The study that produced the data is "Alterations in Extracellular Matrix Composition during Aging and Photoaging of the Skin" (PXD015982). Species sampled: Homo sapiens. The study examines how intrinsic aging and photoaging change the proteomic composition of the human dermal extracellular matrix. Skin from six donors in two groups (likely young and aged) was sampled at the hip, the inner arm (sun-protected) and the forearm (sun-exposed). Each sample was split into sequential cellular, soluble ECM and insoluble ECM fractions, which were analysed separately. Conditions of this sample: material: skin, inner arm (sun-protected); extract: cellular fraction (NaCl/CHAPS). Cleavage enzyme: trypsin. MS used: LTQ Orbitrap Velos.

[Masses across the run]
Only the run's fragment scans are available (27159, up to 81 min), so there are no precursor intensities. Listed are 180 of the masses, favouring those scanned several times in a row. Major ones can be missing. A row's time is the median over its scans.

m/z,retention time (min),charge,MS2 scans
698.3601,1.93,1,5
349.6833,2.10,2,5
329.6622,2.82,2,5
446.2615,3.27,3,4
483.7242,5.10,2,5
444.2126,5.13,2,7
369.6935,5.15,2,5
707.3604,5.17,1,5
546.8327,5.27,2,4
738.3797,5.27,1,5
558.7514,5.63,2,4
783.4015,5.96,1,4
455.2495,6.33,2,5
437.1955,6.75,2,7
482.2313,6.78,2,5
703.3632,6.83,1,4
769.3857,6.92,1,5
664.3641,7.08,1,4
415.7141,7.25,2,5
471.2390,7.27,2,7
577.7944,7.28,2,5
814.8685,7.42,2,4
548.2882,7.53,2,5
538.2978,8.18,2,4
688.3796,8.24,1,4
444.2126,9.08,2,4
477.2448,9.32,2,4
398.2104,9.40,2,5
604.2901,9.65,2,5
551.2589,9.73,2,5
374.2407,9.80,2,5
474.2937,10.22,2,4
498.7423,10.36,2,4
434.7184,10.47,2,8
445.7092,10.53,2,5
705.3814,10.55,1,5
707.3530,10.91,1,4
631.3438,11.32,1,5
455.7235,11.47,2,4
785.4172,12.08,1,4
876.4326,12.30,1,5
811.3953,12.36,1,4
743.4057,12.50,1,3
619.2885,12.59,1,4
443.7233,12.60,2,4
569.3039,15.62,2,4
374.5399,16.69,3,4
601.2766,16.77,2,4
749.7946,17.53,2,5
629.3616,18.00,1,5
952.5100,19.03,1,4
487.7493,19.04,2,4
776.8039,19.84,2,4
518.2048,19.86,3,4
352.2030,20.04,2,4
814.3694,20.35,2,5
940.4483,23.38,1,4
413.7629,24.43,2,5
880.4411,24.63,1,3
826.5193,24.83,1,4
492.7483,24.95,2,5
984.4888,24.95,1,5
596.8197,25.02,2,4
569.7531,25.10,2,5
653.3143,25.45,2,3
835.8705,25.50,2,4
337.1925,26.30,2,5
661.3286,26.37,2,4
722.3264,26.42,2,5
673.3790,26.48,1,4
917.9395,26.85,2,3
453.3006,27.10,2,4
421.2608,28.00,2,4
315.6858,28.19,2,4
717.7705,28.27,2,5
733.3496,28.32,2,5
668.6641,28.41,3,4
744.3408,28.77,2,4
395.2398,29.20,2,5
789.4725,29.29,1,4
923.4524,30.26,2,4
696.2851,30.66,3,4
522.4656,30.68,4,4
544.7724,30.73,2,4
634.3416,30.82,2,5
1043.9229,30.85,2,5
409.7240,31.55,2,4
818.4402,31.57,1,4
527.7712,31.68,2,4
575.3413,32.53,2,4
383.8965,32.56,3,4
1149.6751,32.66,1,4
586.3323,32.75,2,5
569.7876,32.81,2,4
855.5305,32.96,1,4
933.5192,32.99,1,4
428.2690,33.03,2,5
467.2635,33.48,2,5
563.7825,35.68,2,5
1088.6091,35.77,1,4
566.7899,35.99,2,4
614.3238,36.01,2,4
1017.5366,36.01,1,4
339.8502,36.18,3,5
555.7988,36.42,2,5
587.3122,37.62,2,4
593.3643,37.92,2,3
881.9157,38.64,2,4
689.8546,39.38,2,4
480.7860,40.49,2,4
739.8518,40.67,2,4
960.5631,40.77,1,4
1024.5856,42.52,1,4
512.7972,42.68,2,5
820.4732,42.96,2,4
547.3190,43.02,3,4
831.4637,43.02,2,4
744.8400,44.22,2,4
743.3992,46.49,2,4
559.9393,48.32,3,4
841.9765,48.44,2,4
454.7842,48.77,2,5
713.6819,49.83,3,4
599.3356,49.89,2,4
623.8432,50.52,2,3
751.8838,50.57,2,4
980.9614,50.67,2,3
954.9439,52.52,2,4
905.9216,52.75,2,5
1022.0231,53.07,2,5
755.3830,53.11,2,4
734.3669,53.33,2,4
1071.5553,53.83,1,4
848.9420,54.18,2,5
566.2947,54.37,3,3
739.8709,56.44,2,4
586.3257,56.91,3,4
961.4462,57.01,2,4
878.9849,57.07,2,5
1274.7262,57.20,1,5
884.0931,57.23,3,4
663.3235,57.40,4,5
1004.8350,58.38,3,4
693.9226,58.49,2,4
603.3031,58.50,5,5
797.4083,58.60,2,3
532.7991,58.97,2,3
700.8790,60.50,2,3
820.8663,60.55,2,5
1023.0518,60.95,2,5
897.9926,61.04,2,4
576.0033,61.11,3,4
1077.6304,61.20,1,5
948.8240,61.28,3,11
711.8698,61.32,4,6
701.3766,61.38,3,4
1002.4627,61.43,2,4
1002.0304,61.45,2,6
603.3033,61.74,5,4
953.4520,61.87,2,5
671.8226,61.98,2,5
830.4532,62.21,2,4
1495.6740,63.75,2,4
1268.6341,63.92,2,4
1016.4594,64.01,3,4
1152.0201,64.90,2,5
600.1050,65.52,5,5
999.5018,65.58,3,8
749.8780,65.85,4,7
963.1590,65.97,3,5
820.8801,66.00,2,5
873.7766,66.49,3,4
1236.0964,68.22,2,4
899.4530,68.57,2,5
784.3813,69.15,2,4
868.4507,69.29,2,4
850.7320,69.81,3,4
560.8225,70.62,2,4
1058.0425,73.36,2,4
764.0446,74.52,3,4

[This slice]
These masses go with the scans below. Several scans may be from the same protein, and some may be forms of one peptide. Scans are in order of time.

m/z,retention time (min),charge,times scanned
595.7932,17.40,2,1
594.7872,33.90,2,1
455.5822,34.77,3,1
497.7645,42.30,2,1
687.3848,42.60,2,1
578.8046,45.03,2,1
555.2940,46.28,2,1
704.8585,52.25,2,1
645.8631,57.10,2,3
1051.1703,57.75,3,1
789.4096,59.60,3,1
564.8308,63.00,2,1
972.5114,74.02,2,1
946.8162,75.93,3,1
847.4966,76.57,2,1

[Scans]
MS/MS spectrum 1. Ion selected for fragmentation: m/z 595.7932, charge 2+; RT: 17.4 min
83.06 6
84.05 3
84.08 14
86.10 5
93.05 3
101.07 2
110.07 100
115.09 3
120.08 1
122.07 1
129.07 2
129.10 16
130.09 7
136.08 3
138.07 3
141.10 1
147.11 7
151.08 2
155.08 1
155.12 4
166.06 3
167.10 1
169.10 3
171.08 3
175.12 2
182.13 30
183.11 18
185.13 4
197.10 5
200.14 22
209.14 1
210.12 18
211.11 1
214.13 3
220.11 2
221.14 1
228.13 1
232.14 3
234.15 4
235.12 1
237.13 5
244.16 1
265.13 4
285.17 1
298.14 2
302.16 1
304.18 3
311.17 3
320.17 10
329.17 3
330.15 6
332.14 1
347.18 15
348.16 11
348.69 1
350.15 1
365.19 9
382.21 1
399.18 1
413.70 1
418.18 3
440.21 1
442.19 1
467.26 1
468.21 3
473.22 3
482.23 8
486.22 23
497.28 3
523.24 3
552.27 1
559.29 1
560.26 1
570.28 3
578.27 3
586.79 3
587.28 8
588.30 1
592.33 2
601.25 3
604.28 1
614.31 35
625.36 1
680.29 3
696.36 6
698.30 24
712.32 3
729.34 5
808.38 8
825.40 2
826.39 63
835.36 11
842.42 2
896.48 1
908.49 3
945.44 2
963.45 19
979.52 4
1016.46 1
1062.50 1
Labelled peaks: imm. Q-NH3 = 84.05, imm. K-NH3 = 84.08, imm. L/I = 86.10, a1 = 101.07, imm. H = 110.07, y1-H2O = 129.10, y1-NH3 = 130.09, y1 = 147.11, a2 = 200.14, internal VH-CO = 209.14, b2-H2O = 210.12, b2-NH3 = 211.11, b2 = 228.13, y2 = 234.15, internal HP = 235.12, internal VH = 237.13, b3-H2O = 347.18, b3-NH3 = 348.16, b3 = 365.19, y8++ = 413.70, y9-H2O++ = 473.22, y9++ = 482.23, prec-H2O++ = 586.79, prec-NH3++ = 587.28, y6 = 592.33, y7-NH3 = 712.32, y7 = 729.34, y8-H2O = 808.38, y8 = 826.39, y9-H2O = 945.44, y9 = 963.45
Likeliest peptide: QVHPDTGISSK with a sodium ion in place of a proton (+21.982 Da); the site is not settled 0.90

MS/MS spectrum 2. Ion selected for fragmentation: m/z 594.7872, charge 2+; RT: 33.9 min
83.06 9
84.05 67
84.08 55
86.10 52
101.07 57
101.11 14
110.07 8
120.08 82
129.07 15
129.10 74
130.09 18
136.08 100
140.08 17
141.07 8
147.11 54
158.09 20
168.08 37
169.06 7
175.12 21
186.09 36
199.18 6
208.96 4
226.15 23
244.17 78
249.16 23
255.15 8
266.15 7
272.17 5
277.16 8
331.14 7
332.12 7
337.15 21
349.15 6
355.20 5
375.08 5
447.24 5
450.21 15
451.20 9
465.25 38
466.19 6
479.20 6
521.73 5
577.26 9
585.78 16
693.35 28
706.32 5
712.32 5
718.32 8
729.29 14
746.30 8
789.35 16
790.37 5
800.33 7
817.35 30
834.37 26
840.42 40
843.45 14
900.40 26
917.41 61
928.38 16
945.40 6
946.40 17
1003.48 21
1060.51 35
Labelled peaks: imm. Q-NH3 = 84.05, imm. K-NH3 = 84.08, a1 = 101.07, imm. K = 101.11, imm. F = 120.08, y1-H2O = 129.10, y1-NH3 = 130.09, imm. Y = 136.08, y1 = 147.11, a2 = 158.09, b2-H2O = 168.08, b2-NH3 = 169.06, b2 = 186.09, y2-H2O = 226.15, y2 = 244.17, b3-H2O = 331.14, b3-NH3 = 332.12, b3 = 349.15, y3-NH3 = 355.20, b4-NH3 = 479.20, y5-NH3 = 577.26, prec-H2O++ = 585.78, y6 = 693.35, a6 = 718.32, b6-NH3 = 729.29, b6 = 746.30, a7 = 789.35, b7-NH3 = 800.33, b7 = 817.35, y7 = 840.42, a8 = 917.41, b8-NH3 = 928.38, b8 = 945.40, y8 = 1003.48, y9 = 1060.51
Likeliest peptide: QGYFVEAQPK with a sodium ion in place of a proton (+21.982 Da) (unlocalised) 0.90

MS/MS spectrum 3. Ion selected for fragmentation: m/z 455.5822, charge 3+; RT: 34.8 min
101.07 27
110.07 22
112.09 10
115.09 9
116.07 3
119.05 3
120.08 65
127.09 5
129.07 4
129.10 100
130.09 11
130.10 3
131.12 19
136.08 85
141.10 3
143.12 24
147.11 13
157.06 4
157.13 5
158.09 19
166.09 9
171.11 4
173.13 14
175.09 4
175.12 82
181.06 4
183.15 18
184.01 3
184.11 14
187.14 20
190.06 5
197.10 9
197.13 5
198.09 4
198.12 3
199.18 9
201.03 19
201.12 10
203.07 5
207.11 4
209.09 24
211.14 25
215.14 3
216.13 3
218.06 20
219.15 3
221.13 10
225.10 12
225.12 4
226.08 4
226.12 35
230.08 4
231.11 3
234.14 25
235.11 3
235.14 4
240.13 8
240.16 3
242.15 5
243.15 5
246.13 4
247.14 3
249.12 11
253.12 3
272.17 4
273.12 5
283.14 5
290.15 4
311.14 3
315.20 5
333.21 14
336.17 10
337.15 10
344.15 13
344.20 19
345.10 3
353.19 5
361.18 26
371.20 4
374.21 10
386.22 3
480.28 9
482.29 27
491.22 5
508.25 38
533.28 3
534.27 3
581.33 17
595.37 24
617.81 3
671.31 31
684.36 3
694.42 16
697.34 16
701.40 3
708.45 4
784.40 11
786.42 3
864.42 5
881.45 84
Labelled peaks: imm. Q = 101.07, imm. R-NH3 = 112.09, imm. F = 120.08, imm. Y = 136.08, y1-NH3 = 158.09, y1 = 175.12, b2-NH3 = 225.12, b2 = 242.15, y2-NH3 = 273.12, y2 = 290.15, y5++ = 336.17, y3-NH3 = 344.15, y3 = 361.18, internal QNK = 371.20, internal PLY = 374.21, y4-NH3 = 491.22, y4 = 508.25, b5 = 581.33, y10-NH3++ = 617.81, y5 = 671.31, b6 = 694.42, y6 = 784.40, y7-NH3 = 864.42, y7 = 881.45
Likeliest peptide: IQNKPLYFADR 0.99

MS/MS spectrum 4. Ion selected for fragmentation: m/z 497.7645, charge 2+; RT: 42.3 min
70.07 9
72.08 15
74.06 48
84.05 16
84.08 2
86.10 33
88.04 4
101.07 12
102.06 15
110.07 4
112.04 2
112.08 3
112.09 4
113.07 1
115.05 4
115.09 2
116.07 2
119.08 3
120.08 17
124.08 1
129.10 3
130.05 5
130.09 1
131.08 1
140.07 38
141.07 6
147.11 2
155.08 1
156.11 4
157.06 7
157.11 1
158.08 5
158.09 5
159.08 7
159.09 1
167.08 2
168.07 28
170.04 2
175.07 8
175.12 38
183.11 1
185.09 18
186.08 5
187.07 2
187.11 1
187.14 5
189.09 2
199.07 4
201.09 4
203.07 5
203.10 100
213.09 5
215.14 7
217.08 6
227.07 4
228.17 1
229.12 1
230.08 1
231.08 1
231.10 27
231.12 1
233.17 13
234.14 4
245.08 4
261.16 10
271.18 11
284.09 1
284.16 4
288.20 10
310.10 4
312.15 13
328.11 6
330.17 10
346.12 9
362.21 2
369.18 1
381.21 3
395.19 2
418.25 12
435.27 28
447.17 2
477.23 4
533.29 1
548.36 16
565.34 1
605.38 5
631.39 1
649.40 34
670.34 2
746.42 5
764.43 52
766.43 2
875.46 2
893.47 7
Labelled peaks: a1 = 74.06, imm. E-H2O = 84.05, imm. L/I = 86.10, imm. D = 88.04, imm. E = 102.06, imm. R-NH3 = 112.09, imm. F = 120.08, y1-H2O = 157.11, y1-NH3 = 158.09, y1 = 175.12, internal TI-CO = 187.14, internal DT-CO = 189.09, internal DT-H2O = 199.07, a2 = 203.10, b2-H2O = 213.09, internal TI = 215.14, internal DT = 217.08, internal ED-H2O = 227.07, b2 = 231.10, internal IF-CO = 233.17, internal ED = 245.08, internal IF = 261.16, y2-NH3 = 271.18, y2 = 288.20, internal DTI-H2O = 312.15, b3-H2O = 328.11, internal DTI = 330.17, b3 = 346.12, internal TIF = 362.21, y3-NH3 = 418.25, y3 = 435.27, b4 = 447.17, internal DTIF = 477.23, y4 = 548.36, y5-H2O = 631.39, y5 = 649.40, y6-H2O = 746.42, y6 = 764.43, y7-H2O = 875.46, y7 = 893.47
Likeliest peptide: TEDTIFLR 0.99

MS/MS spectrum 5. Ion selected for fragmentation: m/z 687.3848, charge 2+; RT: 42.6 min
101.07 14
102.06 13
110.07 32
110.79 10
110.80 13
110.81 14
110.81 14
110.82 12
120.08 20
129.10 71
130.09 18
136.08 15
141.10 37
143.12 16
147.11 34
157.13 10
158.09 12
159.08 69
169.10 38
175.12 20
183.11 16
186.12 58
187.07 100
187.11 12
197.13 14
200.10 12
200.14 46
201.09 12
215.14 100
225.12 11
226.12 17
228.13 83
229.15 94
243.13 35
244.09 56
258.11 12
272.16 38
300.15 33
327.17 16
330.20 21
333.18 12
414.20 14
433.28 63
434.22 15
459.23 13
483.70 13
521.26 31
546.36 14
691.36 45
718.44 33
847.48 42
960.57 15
Labelled peaks: imm. E = 102.06, y1-H2O = 129.10, y1-NH3 = 130.09, y1 = 147.11, a2 = 159.08, b2 = 187.07, a3 = 272.16, b3 = 300.15, b4 = 414.20, y3 = 433.28, y4 = 546.36, y6 = 718.44, y7 = 847.48, y8 = 960.57
Likeliest peptide: DALNIETAIK[Carbamidomethyl]TK 0.75

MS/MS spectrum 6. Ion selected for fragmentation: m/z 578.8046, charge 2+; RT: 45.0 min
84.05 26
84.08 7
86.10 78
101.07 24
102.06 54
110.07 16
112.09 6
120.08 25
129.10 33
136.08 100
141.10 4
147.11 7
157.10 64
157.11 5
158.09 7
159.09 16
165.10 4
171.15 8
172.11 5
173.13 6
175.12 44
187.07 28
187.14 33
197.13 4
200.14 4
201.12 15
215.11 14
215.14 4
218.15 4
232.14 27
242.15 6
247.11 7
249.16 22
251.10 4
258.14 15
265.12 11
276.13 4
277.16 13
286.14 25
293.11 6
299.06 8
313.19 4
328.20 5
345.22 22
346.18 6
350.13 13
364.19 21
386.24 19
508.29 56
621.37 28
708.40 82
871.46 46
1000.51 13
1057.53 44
Labelled peaks: imm. E-H2O = 84.05, imm. L/I = 86.10, imm. E = 102.06, imm. R-NH3 = 112.09, a2 = 129.10, imm. Y = 136.08, b2 = 157.10, y1-H2O = 157.11, y1-NH3 = 158.09, internal SL-CO = 173.13, y1 = 175.12, internal GE = 187.07, internal SL = 201.12, y2-NH3 = 215.11, y2 = 232.14, internal LY-CO = 249.16, internal YS = 251.10, a3 = 258.14, internal EY-CO = 265.12, internal LY = 277.16, b3 = 286.14, internal EY = 293.11, y3-NH3 = 328.20, y3 = 345.22, internal YSL-H2O = 346.18, internal GEY = 350.13, internal YSL = 364.19, y4 = 508.29, y5 = 621.37, y6 = 708.40, y7 = 871.46, y8 = 1000.51, y9 = 1057.53
Likeliest peptide: VGEYSLYIGR 0.99

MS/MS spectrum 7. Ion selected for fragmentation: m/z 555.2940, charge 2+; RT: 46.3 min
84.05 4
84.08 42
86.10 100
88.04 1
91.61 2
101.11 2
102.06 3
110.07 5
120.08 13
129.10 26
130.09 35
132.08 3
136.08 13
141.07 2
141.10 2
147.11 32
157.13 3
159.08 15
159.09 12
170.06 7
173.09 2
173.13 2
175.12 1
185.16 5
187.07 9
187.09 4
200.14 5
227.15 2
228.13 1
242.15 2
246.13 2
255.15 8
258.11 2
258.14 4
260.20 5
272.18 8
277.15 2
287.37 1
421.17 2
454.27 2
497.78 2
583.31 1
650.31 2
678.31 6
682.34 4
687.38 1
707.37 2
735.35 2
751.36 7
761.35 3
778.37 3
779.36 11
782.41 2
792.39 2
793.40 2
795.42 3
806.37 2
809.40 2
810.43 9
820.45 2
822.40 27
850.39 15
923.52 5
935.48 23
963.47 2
Labelled peaks: imm. K-NH3 = 84.08, imm. L/I = 86.10, a1 = 88.04, imm. K = 101.11, y1-H2O = 129.10, y1-NH3 = 130.09, y1 = 147.11, a2 = 159.08, internal TA = 173.09, b2 = 187.07, internal LN-CO = 200.14, internal LN = 228.13, y2 = 260.20, y9++ = 497.78, y5 = 583.31, b6 = 678.31, a7 = 751.36, b7-H2O = 761.35, b7 = 779.36, y7-NH3 = 793.40, y7 = 810.43, a8 = 822.40, b8 = 850.39, y8 = 923.52, a9 = 935.48, b9 = 963.47
Likeliest peptide: DALNIETAIK plus a sodium ion in place of a proton (+21.982 Da), site not determined 0.90

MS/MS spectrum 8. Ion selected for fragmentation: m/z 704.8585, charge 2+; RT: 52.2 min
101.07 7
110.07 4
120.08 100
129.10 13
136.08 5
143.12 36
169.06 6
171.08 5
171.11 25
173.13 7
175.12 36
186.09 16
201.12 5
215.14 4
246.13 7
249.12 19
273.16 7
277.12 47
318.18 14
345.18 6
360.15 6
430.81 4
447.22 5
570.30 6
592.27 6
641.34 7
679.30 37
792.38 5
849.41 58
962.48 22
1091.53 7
Labelled peaks: imm. Q = 101.07, imm. F = 120.08, a2 = 143.12, b2 = 171.11, internal IS-CO = 173.13, y1 = 175.12, internal IS = 201.12, internal FE-CO = 249.12, internal FE = 277.12, b3 = 318.18, y3-NH3 = 360.15, b4 = 447.22, y5 = 592.27, y6 = 679.30, y7 = 792.38, y8 = 849.41, y9 = 962.48, y10 = 1091.53
Likeliest peptide: GIFELGISSQSDR 0.99

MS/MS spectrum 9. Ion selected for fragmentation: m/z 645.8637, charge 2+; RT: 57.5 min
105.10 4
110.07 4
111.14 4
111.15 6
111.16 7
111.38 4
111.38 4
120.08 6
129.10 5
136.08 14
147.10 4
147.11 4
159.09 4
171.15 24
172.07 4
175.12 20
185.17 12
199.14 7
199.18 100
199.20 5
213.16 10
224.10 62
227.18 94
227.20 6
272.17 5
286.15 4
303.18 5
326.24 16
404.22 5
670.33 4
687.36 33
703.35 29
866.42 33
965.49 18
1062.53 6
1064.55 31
Labelled peaks: imm. Y = 136.08, imm. W = 159.09, internal VV-CO = 171.15, y1 = 175.12, internal LV-CO = 185.17, internal VV = 199.14, a2 = 199.18, internal LV = 213.16, b2 = 227.18, y2-NH3 = 286.15, y2 = 303.18, b3 = 326.24, y3 = 404.22, y5 = 703.35, y6 = 866.42, y7 = 965.49, y8 = 1064.55
Likeliest peptide: LLVVYP[Oxidation]WTQR 0.35 / LLVVYPW[Oxidation]TQR 0.35

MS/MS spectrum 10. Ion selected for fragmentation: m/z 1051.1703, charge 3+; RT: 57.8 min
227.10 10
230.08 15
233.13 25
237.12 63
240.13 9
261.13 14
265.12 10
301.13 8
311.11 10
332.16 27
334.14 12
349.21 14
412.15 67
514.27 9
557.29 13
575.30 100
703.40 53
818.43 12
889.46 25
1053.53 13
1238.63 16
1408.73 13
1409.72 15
Labelled peaks: internal PE = 227.10, internal ND = 230.08, internal M[Oxidation]L-CO = 233.13, a2 = 237.12, internal M[Oxidation]L = 261.13, b2 = 265.12, internal NW = 301.13, internal YM[Oxidation] = 311.11, internal M[Oxidation]LA = 332.16, internal AFD = 334.14, y3 = 349.21, b3 = 412.15, y5-H2O = 557.29, y5 = 575.30, y6 = 703.40, y7 = 818.43, y8 = 889.46, y11 = 1238.63, y13 = 1408.73
Likeliest peptide: TYM[Oxidation]LAFDVNDEKNWGLSVYADKPETTK 0.90

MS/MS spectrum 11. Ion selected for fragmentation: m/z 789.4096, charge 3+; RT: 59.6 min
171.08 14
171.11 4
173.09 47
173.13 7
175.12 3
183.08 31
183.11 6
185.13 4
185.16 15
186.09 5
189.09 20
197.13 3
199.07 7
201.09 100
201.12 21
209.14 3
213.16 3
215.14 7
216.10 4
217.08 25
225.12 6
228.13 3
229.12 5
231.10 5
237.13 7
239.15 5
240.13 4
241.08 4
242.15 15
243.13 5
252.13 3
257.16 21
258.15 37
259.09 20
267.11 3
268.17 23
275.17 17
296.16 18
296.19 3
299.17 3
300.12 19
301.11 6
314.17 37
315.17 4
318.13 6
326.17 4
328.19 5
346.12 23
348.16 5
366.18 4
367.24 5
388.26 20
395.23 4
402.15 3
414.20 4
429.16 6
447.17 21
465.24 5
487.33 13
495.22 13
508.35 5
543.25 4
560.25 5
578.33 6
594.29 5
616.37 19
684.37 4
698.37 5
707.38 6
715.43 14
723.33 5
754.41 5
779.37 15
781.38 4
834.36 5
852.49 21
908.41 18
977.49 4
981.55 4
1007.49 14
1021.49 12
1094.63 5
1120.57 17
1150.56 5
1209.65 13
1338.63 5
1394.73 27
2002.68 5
Labelled peaks: internal TS-H2O = 171.08, internal LG = 171.11, a2 = 173.09, internal VT-CO = 173.13, b2-H2O = 183.08, internal VT-H2O = 183.11, internal AI = 185.13, internal IV-CO = 185.16, internal GQ = 186.09, internal TS = 189.09, internal SE-H2O = 199.07, b2 = 201.09, internal VT = 201.12, internal HV-CO = 209.14, internal IV = 213.16, internal EL-CO = 215.14, internal SE = 217.08, internal EL-H2O = 225.12, internal DL = 229.12, internal EE-CO = 231.10, internal HV = 237.13, internal EE-H2O = 241.08, internal LQ = 242.15, internal EL = 243.13, y2-H2O = 257.16, y2-NH3 = 258.15, internal EE = 259.09, internal EH = 267.11, y2 = 275.17, b3-H2O = 296.16, internal LGQ = 299.17, internal TSE-H2O = 300.12, internal GQD = 301.11, b3 = 314.17, internal TSE = 318.13, internal VEV = 328.19, internal SEE = 346.12, internal EHV-H2O = 348.16, internal EHV = 366.18, y3 = 388.26, b4-H2O = 395.23, internal LGQD = 414.20, internal TSEE = 447.17, internal HVEV = 465.24, y4 = 487.33, internal DLEH = 495.22, y5 = 616.37, y6 = 715.43, y13++ = 754.41, y7 = 852.49, y17++ = 977.49, y8 = 981.55, y9 = 1094.63, y10 = 1209.65, y12 = 1394.73
Likeliest peptide: EAIVTSEELGQDLEHVEVLQK 0.99

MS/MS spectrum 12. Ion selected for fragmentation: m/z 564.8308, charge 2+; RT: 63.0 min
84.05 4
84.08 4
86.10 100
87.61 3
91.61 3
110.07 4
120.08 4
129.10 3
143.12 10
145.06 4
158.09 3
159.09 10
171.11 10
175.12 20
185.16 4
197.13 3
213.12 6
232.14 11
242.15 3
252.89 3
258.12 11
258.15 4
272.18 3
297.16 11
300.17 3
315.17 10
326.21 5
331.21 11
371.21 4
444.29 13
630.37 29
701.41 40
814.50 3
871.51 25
Labelled peaks: imm. L/I = 86.10, internal GL-CO = 143.12, b2 = 145.06, y1-NH3 = 158.09, imm. W = 159.09, internal GL = 171.11, y1 = 175.12, y2 = 232.14, internal GLA = 242.15, internal AW = 258.12, b3 = 258.15, internal WI-CO = 272.18, b4-H2O = 297.16, internal WI = 300.17, b4 = 315.17, y3 = 331.21, internal LAW = 371.21, y4 = 444.29, y5 = 630.37, y6 = 701.41, y7 = 814.50, y8 = 871.51
Likeliest peptide: SGLGLAWIVGR 0.99

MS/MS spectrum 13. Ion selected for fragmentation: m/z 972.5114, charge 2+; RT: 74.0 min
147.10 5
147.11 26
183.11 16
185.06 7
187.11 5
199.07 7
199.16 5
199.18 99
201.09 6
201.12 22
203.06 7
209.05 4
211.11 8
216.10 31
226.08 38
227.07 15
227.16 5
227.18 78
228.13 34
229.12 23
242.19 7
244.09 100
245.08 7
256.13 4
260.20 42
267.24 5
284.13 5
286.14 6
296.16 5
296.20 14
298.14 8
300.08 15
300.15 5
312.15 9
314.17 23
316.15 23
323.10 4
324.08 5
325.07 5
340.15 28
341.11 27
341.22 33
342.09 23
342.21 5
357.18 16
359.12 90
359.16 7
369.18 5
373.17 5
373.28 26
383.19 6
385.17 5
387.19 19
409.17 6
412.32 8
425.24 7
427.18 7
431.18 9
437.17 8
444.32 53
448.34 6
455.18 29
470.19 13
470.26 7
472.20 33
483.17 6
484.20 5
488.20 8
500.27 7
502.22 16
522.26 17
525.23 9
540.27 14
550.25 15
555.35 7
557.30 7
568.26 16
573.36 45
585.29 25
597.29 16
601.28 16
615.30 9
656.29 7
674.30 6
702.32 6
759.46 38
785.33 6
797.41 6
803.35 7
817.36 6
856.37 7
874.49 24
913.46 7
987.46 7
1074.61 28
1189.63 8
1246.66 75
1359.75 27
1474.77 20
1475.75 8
Labelled peaks: y1 = 147.11, a2 = 199.18, b2 = 227.18, y2-H2O = 242.19, y2 = 260.20, internal DLG = 286.14, internal EAL-H2O = 296.16, internal DSL-H2O = 298.14, internal VEA = 300.15, internal EAL = 314.17, internal DSL = 316.15, internal NED-H2O = 341.11, b3 = 341.22, internal LNE = 357.18, internal NED = 359.12, internal LGDS = 373.17, y3 = 373.28, internal SVEA = 387.19, internal DSLD = 431.18, y4 = 444.32, b4 = 470.26, internal LNED = 472.20, y5-H2O = 555.35, b5-NH3 = 568.26, y5 = 573.36, b5 = 585.29, y7 = 759.46, y8 = 874.49, y10 = 1074.61, y11 = 1189.63, y12 = 1246.66, y13 = 1359.75, y14 = 1474.77
Likeliest peptide: LLNEDLGDSLDSVEALLK 0.99

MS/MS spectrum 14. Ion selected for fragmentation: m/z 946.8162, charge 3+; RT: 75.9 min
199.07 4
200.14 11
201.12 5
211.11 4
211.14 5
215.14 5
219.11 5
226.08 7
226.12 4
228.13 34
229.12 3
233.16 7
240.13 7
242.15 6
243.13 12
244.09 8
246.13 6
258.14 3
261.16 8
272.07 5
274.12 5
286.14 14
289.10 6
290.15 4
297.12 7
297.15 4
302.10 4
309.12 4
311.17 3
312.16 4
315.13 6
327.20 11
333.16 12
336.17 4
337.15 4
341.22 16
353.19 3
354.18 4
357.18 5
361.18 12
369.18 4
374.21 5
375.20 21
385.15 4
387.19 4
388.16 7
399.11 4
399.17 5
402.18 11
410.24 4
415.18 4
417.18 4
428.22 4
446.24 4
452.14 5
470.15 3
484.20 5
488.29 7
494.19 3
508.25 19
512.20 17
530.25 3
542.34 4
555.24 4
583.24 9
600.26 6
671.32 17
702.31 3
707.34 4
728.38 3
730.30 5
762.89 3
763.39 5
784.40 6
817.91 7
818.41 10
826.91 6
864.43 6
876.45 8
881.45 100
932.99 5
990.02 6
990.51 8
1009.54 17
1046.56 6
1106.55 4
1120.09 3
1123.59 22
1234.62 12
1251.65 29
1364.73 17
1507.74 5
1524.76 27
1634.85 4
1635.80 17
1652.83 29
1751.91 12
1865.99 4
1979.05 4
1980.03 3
Relative to scan 3, this peptide measures about 1473.70 Da heavier. Recurring here: scan 3's y2, y3, y4, y5, y6 and y7.
Labelled peaks: internal LN-CO = 200.14, internal DL-CO = 201.12, internal PL = 211.14, internal AF = 219.11, internal EN-H2O = 226.08, internal LN = 228.13, internal DL = 229.12, internal FL-CO = 233.16, internal IQ = 242.15, internal EN = 244.09, internal C[Carbamidomethyl]I-CO = 246.13, a3 = 258.14, internal FL = 261.16, internal C[Carbamidomethyl]I = 274.12, b3 = 286.14, internal QC[Carbamidomethyl] = 289.10, y2 = 290.15, internal ENA-H2O = 297.12, internal ENA = 315.13, internal NLV = 327.20, internal NAF = 333.16, internal LNL = 341.22, internal LEN = 357.18, y3 = 361.18, internal PLY = 374.21, internal FLN = 375.20, a4 = 387.19, internal VQC[Carbamidomethyl] = 388.16, internal QC[Carbamidomethyl]I = 402.18, b4 = 415.18, internal LENA = 428.22, internal NAFL = 446.24, internal FLNL = 488.29, y4 = 508.25, b5-NH3 = 512.20, b6-NH3 = 583.24, b6 = 600.26, y5 = 671.32, internal PLYFAD = 707.34, y12++ = 762.89, y12++ 13C = 763.39, y6 = 784.40, y13-H2O++ = 817.91, y13-NH3++ = 818.41, y13++ = 826.91, y7-NH3 = 864.43, y14++ = 876.45, y7 = 881.45, y15++ = 932.99, y16++ = 990.02, y8 = 1009.54, y17++ = 1046.56, y9-NH3 = 1106.55, y18++ = 1120.09, y9 = 1123.59, y10-NH3 = 1234.62, y10 = 1251.65, y11 = 1364.73, y12-NH3 = 1507.74, y12 = 1524.76, y13-NH3 = 1635.80, y13 = 1652.83, y14 = 1751.91
Likeliest peptide: GDLENAFLNLVQC[Carbamidomethyl]IQNKPLYFADR 0.99

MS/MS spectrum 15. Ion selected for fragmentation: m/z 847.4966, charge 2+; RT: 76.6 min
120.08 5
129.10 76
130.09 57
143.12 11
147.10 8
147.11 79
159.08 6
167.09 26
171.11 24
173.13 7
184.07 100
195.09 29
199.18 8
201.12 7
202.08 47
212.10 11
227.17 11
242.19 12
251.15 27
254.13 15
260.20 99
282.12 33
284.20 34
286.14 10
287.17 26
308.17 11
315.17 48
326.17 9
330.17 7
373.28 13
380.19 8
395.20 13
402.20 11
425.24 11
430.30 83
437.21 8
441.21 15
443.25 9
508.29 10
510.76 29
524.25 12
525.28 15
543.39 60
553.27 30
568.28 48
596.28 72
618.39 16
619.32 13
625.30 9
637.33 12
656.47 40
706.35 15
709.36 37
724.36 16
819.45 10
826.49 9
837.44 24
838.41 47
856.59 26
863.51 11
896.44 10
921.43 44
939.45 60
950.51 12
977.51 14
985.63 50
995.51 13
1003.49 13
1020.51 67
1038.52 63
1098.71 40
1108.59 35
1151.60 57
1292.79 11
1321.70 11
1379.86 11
Labelled peaks: y1-H2O = 129.10, y1-NH3 = 130.09, internal LG-CO = 143.12, y1 = 147.11, internal GH-CO = 167.09, internal LG = 171.11, internal LS-CO = 173.13, b2-H2O = 184.07, internal GH = 195.09, internal IL-CO = 199.18, internal LS = 201.12, b2 = 202.08, internal IL = 227.17, y2-H2O = 242.19, internal HL = 251.15, y2 = 260.20, internal SGH = 282.12, internal ILG = 284.20, a3 = 287.17, internal GHL = 308.17, b3 = 315.17, internal ETV = 330.17, y3 = 373.28, internal HLE = 380.19, internal LSGH = 395.20, b4 = 402.20, y4 = 430.30, internal GHLE = 437.21, b5-H2O = 441.21, internal LETV = 443.25, b10-H2O++ = 510.76, y5 = 543.39, b6 = 596.28, y11++ = 618.39, y6 = 656.47, b7 = 709.36, b8 = 838.41, y8 = 856.59, b9-H2O = 921.43, b9 = 939.45, y9 = 985.63, b10-H2O = 1020.51, b10 = 1038.52, y10 = 1098.71, b11 = 1151.60, y12 = 1292.79
Likeliest peptide: [Carbamyl]-SALSGHLETVILGLLK 0.90

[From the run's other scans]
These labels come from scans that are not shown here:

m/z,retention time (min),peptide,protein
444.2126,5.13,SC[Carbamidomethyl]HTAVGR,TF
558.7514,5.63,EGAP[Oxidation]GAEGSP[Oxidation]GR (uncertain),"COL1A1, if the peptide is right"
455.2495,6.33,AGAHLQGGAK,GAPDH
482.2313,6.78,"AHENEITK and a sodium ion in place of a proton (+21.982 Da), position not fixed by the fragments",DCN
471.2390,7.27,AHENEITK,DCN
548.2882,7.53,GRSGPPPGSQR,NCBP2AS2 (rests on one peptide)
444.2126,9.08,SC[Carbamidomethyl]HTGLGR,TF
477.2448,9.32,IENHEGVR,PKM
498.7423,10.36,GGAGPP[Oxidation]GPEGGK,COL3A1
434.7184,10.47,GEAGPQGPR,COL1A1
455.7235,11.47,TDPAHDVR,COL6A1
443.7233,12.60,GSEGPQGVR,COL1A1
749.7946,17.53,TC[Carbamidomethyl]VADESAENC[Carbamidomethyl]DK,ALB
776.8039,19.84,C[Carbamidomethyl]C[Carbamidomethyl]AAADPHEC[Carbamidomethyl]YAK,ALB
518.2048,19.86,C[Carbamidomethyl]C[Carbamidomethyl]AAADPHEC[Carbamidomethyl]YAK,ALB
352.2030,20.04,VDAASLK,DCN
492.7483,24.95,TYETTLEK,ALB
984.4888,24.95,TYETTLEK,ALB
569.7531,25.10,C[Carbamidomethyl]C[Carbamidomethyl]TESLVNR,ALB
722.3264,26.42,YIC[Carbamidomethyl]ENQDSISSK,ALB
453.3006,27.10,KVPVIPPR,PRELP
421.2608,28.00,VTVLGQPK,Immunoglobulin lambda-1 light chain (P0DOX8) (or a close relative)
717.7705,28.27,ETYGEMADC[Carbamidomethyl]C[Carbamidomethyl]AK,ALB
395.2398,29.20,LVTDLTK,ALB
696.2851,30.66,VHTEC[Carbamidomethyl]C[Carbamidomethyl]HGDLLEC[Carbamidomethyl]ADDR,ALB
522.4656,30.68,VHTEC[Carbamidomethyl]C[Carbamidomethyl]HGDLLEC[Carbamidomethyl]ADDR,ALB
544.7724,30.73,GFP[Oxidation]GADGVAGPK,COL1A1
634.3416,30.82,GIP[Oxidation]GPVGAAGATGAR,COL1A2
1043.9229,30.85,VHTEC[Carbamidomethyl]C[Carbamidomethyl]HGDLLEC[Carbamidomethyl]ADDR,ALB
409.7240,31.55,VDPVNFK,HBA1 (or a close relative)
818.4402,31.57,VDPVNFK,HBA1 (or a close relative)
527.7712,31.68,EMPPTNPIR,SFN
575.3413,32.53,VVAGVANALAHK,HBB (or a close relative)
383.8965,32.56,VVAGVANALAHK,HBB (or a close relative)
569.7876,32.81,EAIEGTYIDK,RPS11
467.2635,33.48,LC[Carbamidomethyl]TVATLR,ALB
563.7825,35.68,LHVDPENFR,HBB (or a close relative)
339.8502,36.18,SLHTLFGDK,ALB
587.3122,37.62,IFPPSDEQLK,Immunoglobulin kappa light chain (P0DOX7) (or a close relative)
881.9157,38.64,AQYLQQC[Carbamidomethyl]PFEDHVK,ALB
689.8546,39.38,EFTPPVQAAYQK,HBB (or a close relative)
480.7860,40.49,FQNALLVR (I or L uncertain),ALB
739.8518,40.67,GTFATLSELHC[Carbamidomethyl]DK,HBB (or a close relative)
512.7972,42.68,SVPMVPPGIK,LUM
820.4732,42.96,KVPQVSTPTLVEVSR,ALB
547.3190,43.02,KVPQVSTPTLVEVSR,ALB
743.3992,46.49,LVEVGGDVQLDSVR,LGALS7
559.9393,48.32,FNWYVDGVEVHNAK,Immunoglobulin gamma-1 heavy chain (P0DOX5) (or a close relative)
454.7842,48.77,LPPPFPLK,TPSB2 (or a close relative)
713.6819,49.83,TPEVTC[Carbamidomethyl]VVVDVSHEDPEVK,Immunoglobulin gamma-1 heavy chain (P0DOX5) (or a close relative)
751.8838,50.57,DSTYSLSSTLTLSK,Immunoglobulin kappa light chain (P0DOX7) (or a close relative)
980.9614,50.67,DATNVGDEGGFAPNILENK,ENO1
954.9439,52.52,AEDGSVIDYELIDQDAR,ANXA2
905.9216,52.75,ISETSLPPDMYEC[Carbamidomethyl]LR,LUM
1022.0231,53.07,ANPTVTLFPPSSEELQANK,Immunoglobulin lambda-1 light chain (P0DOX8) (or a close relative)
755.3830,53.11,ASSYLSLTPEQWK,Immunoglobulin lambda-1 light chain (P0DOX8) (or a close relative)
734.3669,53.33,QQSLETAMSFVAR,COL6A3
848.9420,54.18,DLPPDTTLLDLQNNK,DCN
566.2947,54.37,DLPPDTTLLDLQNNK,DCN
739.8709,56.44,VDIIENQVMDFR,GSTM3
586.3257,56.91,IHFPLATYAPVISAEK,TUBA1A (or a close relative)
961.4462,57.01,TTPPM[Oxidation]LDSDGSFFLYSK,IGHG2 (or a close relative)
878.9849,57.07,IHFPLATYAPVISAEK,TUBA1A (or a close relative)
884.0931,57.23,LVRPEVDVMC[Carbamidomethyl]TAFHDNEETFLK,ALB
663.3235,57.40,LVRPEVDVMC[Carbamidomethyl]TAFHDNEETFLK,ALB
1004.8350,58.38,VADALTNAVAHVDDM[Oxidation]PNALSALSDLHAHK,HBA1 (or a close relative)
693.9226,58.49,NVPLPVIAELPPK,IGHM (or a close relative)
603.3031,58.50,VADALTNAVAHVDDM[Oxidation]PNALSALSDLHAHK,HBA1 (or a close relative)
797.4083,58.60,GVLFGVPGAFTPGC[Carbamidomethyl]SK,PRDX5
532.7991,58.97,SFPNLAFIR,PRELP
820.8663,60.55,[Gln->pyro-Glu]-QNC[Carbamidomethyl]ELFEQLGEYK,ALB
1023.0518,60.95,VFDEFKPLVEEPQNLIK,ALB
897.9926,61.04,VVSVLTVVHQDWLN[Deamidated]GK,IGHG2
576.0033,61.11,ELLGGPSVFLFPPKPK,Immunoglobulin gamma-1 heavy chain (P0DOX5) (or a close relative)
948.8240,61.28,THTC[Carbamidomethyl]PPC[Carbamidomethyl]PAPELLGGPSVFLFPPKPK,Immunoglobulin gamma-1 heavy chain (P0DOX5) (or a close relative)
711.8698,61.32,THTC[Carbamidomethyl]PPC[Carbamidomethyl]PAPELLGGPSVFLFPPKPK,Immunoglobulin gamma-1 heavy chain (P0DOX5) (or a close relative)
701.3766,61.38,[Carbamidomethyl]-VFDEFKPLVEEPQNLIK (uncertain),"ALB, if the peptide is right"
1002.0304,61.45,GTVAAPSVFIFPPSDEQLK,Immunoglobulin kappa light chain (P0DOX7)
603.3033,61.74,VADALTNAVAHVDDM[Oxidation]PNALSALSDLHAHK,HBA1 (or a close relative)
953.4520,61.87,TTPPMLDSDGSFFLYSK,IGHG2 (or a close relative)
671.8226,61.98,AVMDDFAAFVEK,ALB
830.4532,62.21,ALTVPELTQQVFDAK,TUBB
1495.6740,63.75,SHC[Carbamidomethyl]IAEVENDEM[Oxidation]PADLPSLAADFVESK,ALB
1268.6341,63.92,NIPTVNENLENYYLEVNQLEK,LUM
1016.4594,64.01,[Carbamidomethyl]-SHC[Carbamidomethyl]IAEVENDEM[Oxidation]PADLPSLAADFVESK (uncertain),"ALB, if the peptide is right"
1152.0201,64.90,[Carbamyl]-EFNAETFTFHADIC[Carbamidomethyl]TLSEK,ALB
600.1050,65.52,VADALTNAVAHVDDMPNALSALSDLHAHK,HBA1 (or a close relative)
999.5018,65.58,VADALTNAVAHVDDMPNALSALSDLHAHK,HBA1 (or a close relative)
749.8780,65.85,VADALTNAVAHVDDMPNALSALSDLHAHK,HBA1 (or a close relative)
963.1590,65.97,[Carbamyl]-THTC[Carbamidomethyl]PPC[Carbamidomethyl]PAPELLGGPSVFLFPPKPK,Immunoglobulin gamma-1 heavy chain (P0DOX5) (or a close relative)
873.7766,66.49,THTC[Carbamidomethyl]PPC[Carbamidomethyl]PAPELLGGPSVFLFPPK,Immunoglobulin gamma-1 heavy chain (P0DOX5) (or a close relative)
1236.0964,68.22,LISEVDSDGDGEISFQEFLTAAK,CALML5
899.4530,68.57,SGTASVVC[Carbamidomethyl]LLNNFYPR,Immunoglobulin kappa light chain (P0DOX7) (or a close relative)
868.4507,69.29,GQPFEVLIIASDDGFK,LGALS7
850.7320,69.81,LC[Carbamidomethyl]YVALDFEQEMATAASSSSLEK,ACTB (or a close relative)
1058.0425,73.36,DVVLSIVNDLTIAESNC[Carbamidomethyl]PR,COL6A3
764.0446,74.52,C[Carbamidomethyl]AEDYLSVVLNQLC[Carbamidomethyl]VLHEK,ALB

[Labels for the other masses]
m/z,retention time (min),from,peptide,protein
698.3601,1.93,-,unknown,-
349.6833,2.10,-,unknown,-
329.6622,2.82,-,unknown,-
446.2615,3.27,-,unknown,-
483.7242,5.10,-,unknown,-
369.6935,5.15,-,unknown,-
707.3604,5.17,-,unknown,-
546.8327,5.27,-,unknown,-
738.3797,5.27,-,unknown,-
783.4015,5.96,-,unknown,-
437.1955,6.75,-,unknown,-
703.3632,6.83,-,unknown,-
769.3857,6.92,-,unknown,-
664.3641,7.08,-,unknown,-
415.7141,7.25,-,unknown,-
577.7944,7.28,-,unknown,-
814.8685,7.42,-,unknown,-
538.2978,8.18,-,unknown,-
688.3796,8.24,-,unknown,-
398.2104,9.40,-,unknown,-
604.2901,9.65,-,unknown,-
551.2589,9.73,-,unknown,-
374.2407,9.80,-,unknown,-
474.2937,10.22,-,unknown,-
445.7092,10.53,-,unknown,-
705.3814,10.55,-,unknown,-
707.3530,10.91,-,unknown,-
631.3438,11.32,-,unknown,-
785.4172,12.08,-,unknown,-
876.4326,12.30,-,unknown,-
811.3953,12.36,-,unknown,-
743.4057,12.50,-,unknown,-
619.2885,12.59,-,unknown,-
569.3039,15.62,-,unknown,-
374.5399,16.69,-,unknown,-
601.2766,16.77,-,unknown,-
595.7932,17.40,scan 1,QVHPDTGISSK + a sodium ion in place of a proton (+21.982 Da) (site open),H2BC5 (or a close relative)
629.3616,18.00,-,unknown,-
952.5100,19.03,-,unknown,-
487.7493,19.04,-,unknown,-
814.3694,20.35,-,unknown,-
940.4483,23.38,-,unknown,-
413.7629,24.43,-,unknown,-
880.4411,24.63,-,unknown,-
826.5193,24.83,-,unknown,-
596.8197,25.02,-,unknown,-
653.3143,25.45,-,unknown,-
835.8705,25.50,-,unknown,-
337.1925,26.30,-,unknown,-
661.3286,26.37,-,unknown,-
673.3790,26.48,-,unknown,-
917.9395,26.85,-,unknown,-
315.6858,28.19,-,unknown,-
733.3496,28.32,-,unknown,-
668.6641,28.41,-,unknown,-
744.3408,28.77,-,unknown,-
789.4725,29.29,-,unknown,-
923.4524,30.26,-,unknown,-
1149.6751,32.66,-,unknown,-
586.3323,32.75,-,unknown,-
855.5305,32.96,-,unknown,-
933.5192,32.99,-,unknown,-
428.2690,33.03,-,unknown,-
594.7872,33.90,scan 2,"QGYFVEAQPK plus a sodium ion in place of a proton (+21.982 Da), site not determined",APCS
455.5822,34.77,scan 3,IQNKPLYFADR,ANXA2
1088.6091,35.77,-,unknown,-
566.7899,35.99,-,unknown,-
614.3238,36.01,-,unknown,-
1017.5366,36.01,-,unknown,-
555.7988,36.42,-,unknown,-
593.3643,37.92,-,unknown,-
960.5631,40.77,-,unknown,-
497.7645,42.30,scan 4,TEDTIFLR,ORM1 (or a close relative)
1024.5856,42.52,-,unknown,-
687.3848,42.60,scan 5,DALNIETAIK[Carbamidomethyl]TK (uncertain),"ANXA2 (or a close relative), if the peptide is right"
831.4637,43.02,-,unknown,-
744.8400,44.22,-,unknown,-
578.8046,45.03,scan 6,VGEYSLYIGR,APCS
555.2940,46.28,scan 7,DALNIETAIK + a sodium ion in place of a proton (+21.982 Da) (site open),ANXA2 (or a close relative)
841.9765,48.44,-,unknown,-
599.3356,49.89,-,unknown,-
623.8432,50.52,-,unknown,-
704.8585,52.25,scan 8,GIFELGISSQSDR,C8B
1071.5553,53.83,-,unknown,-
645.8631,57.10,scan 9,LLVVYP[Oxidation]WTQR (only a guess),"HBB (or a close relative), if the peptide is right"
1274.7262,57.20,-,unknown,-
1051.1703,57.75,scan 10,TYM[Oxidation]LAFDVNDEKNWGLSVYADKPETTK,ORM1
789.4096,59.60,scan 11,EAIVTSEELGQDLEHVEVLQK,SPTAN1
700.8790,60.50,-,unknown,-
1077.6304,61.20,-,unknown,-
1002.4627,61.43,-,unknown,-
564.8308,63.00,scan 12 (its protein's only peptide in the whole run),SGLGLAWIVGR,MGST3 (rests on one peptide)
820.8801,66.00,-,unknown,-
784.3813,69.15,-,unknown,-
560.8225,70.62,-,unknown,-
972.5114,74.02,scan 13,LLNEDLGDSLDSVEALLK,SPTAN1
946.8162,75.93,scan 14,GDLENAFLNLVQC[Carbamidomethyl]IQNKPLYFADR,ANXA2
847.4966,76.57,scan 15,[Carbamyl]-SALSGHLETVILGLLK,ANXA2 (or a close relative)

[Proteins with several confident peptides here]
- Scans 2 and 6: 2 peptides of Serum amyloid P-component (APCS, P02743). These scans cover residues 87-96 and 140-149 of its 223 residues.
- Scans 3, 7, 14 and 15: 4 peptides of Annexin A2 (ANXA2, P07355). These scans cover residues 38-47, 89-104 and 250-273 of its 339 residues. 2 of the peptides could also come from a close relative. Scan 5 may belong here too.
- Scans 4 and 10: 2 peptides of Alpha-1-acid glycoprotein 1 (ORM1, P02763). These scans cover residues 74-81 and 127-153 of its 201 residues. 1 of the peptides could also come from a close relative.
- Scans 11 and 13: 2 peptides of Spectrin alpha chain, non-erythrocytic 1 (SPTAN1, Q13813). These scans cover residues 169-189 and 490-507 of its 2472 residues.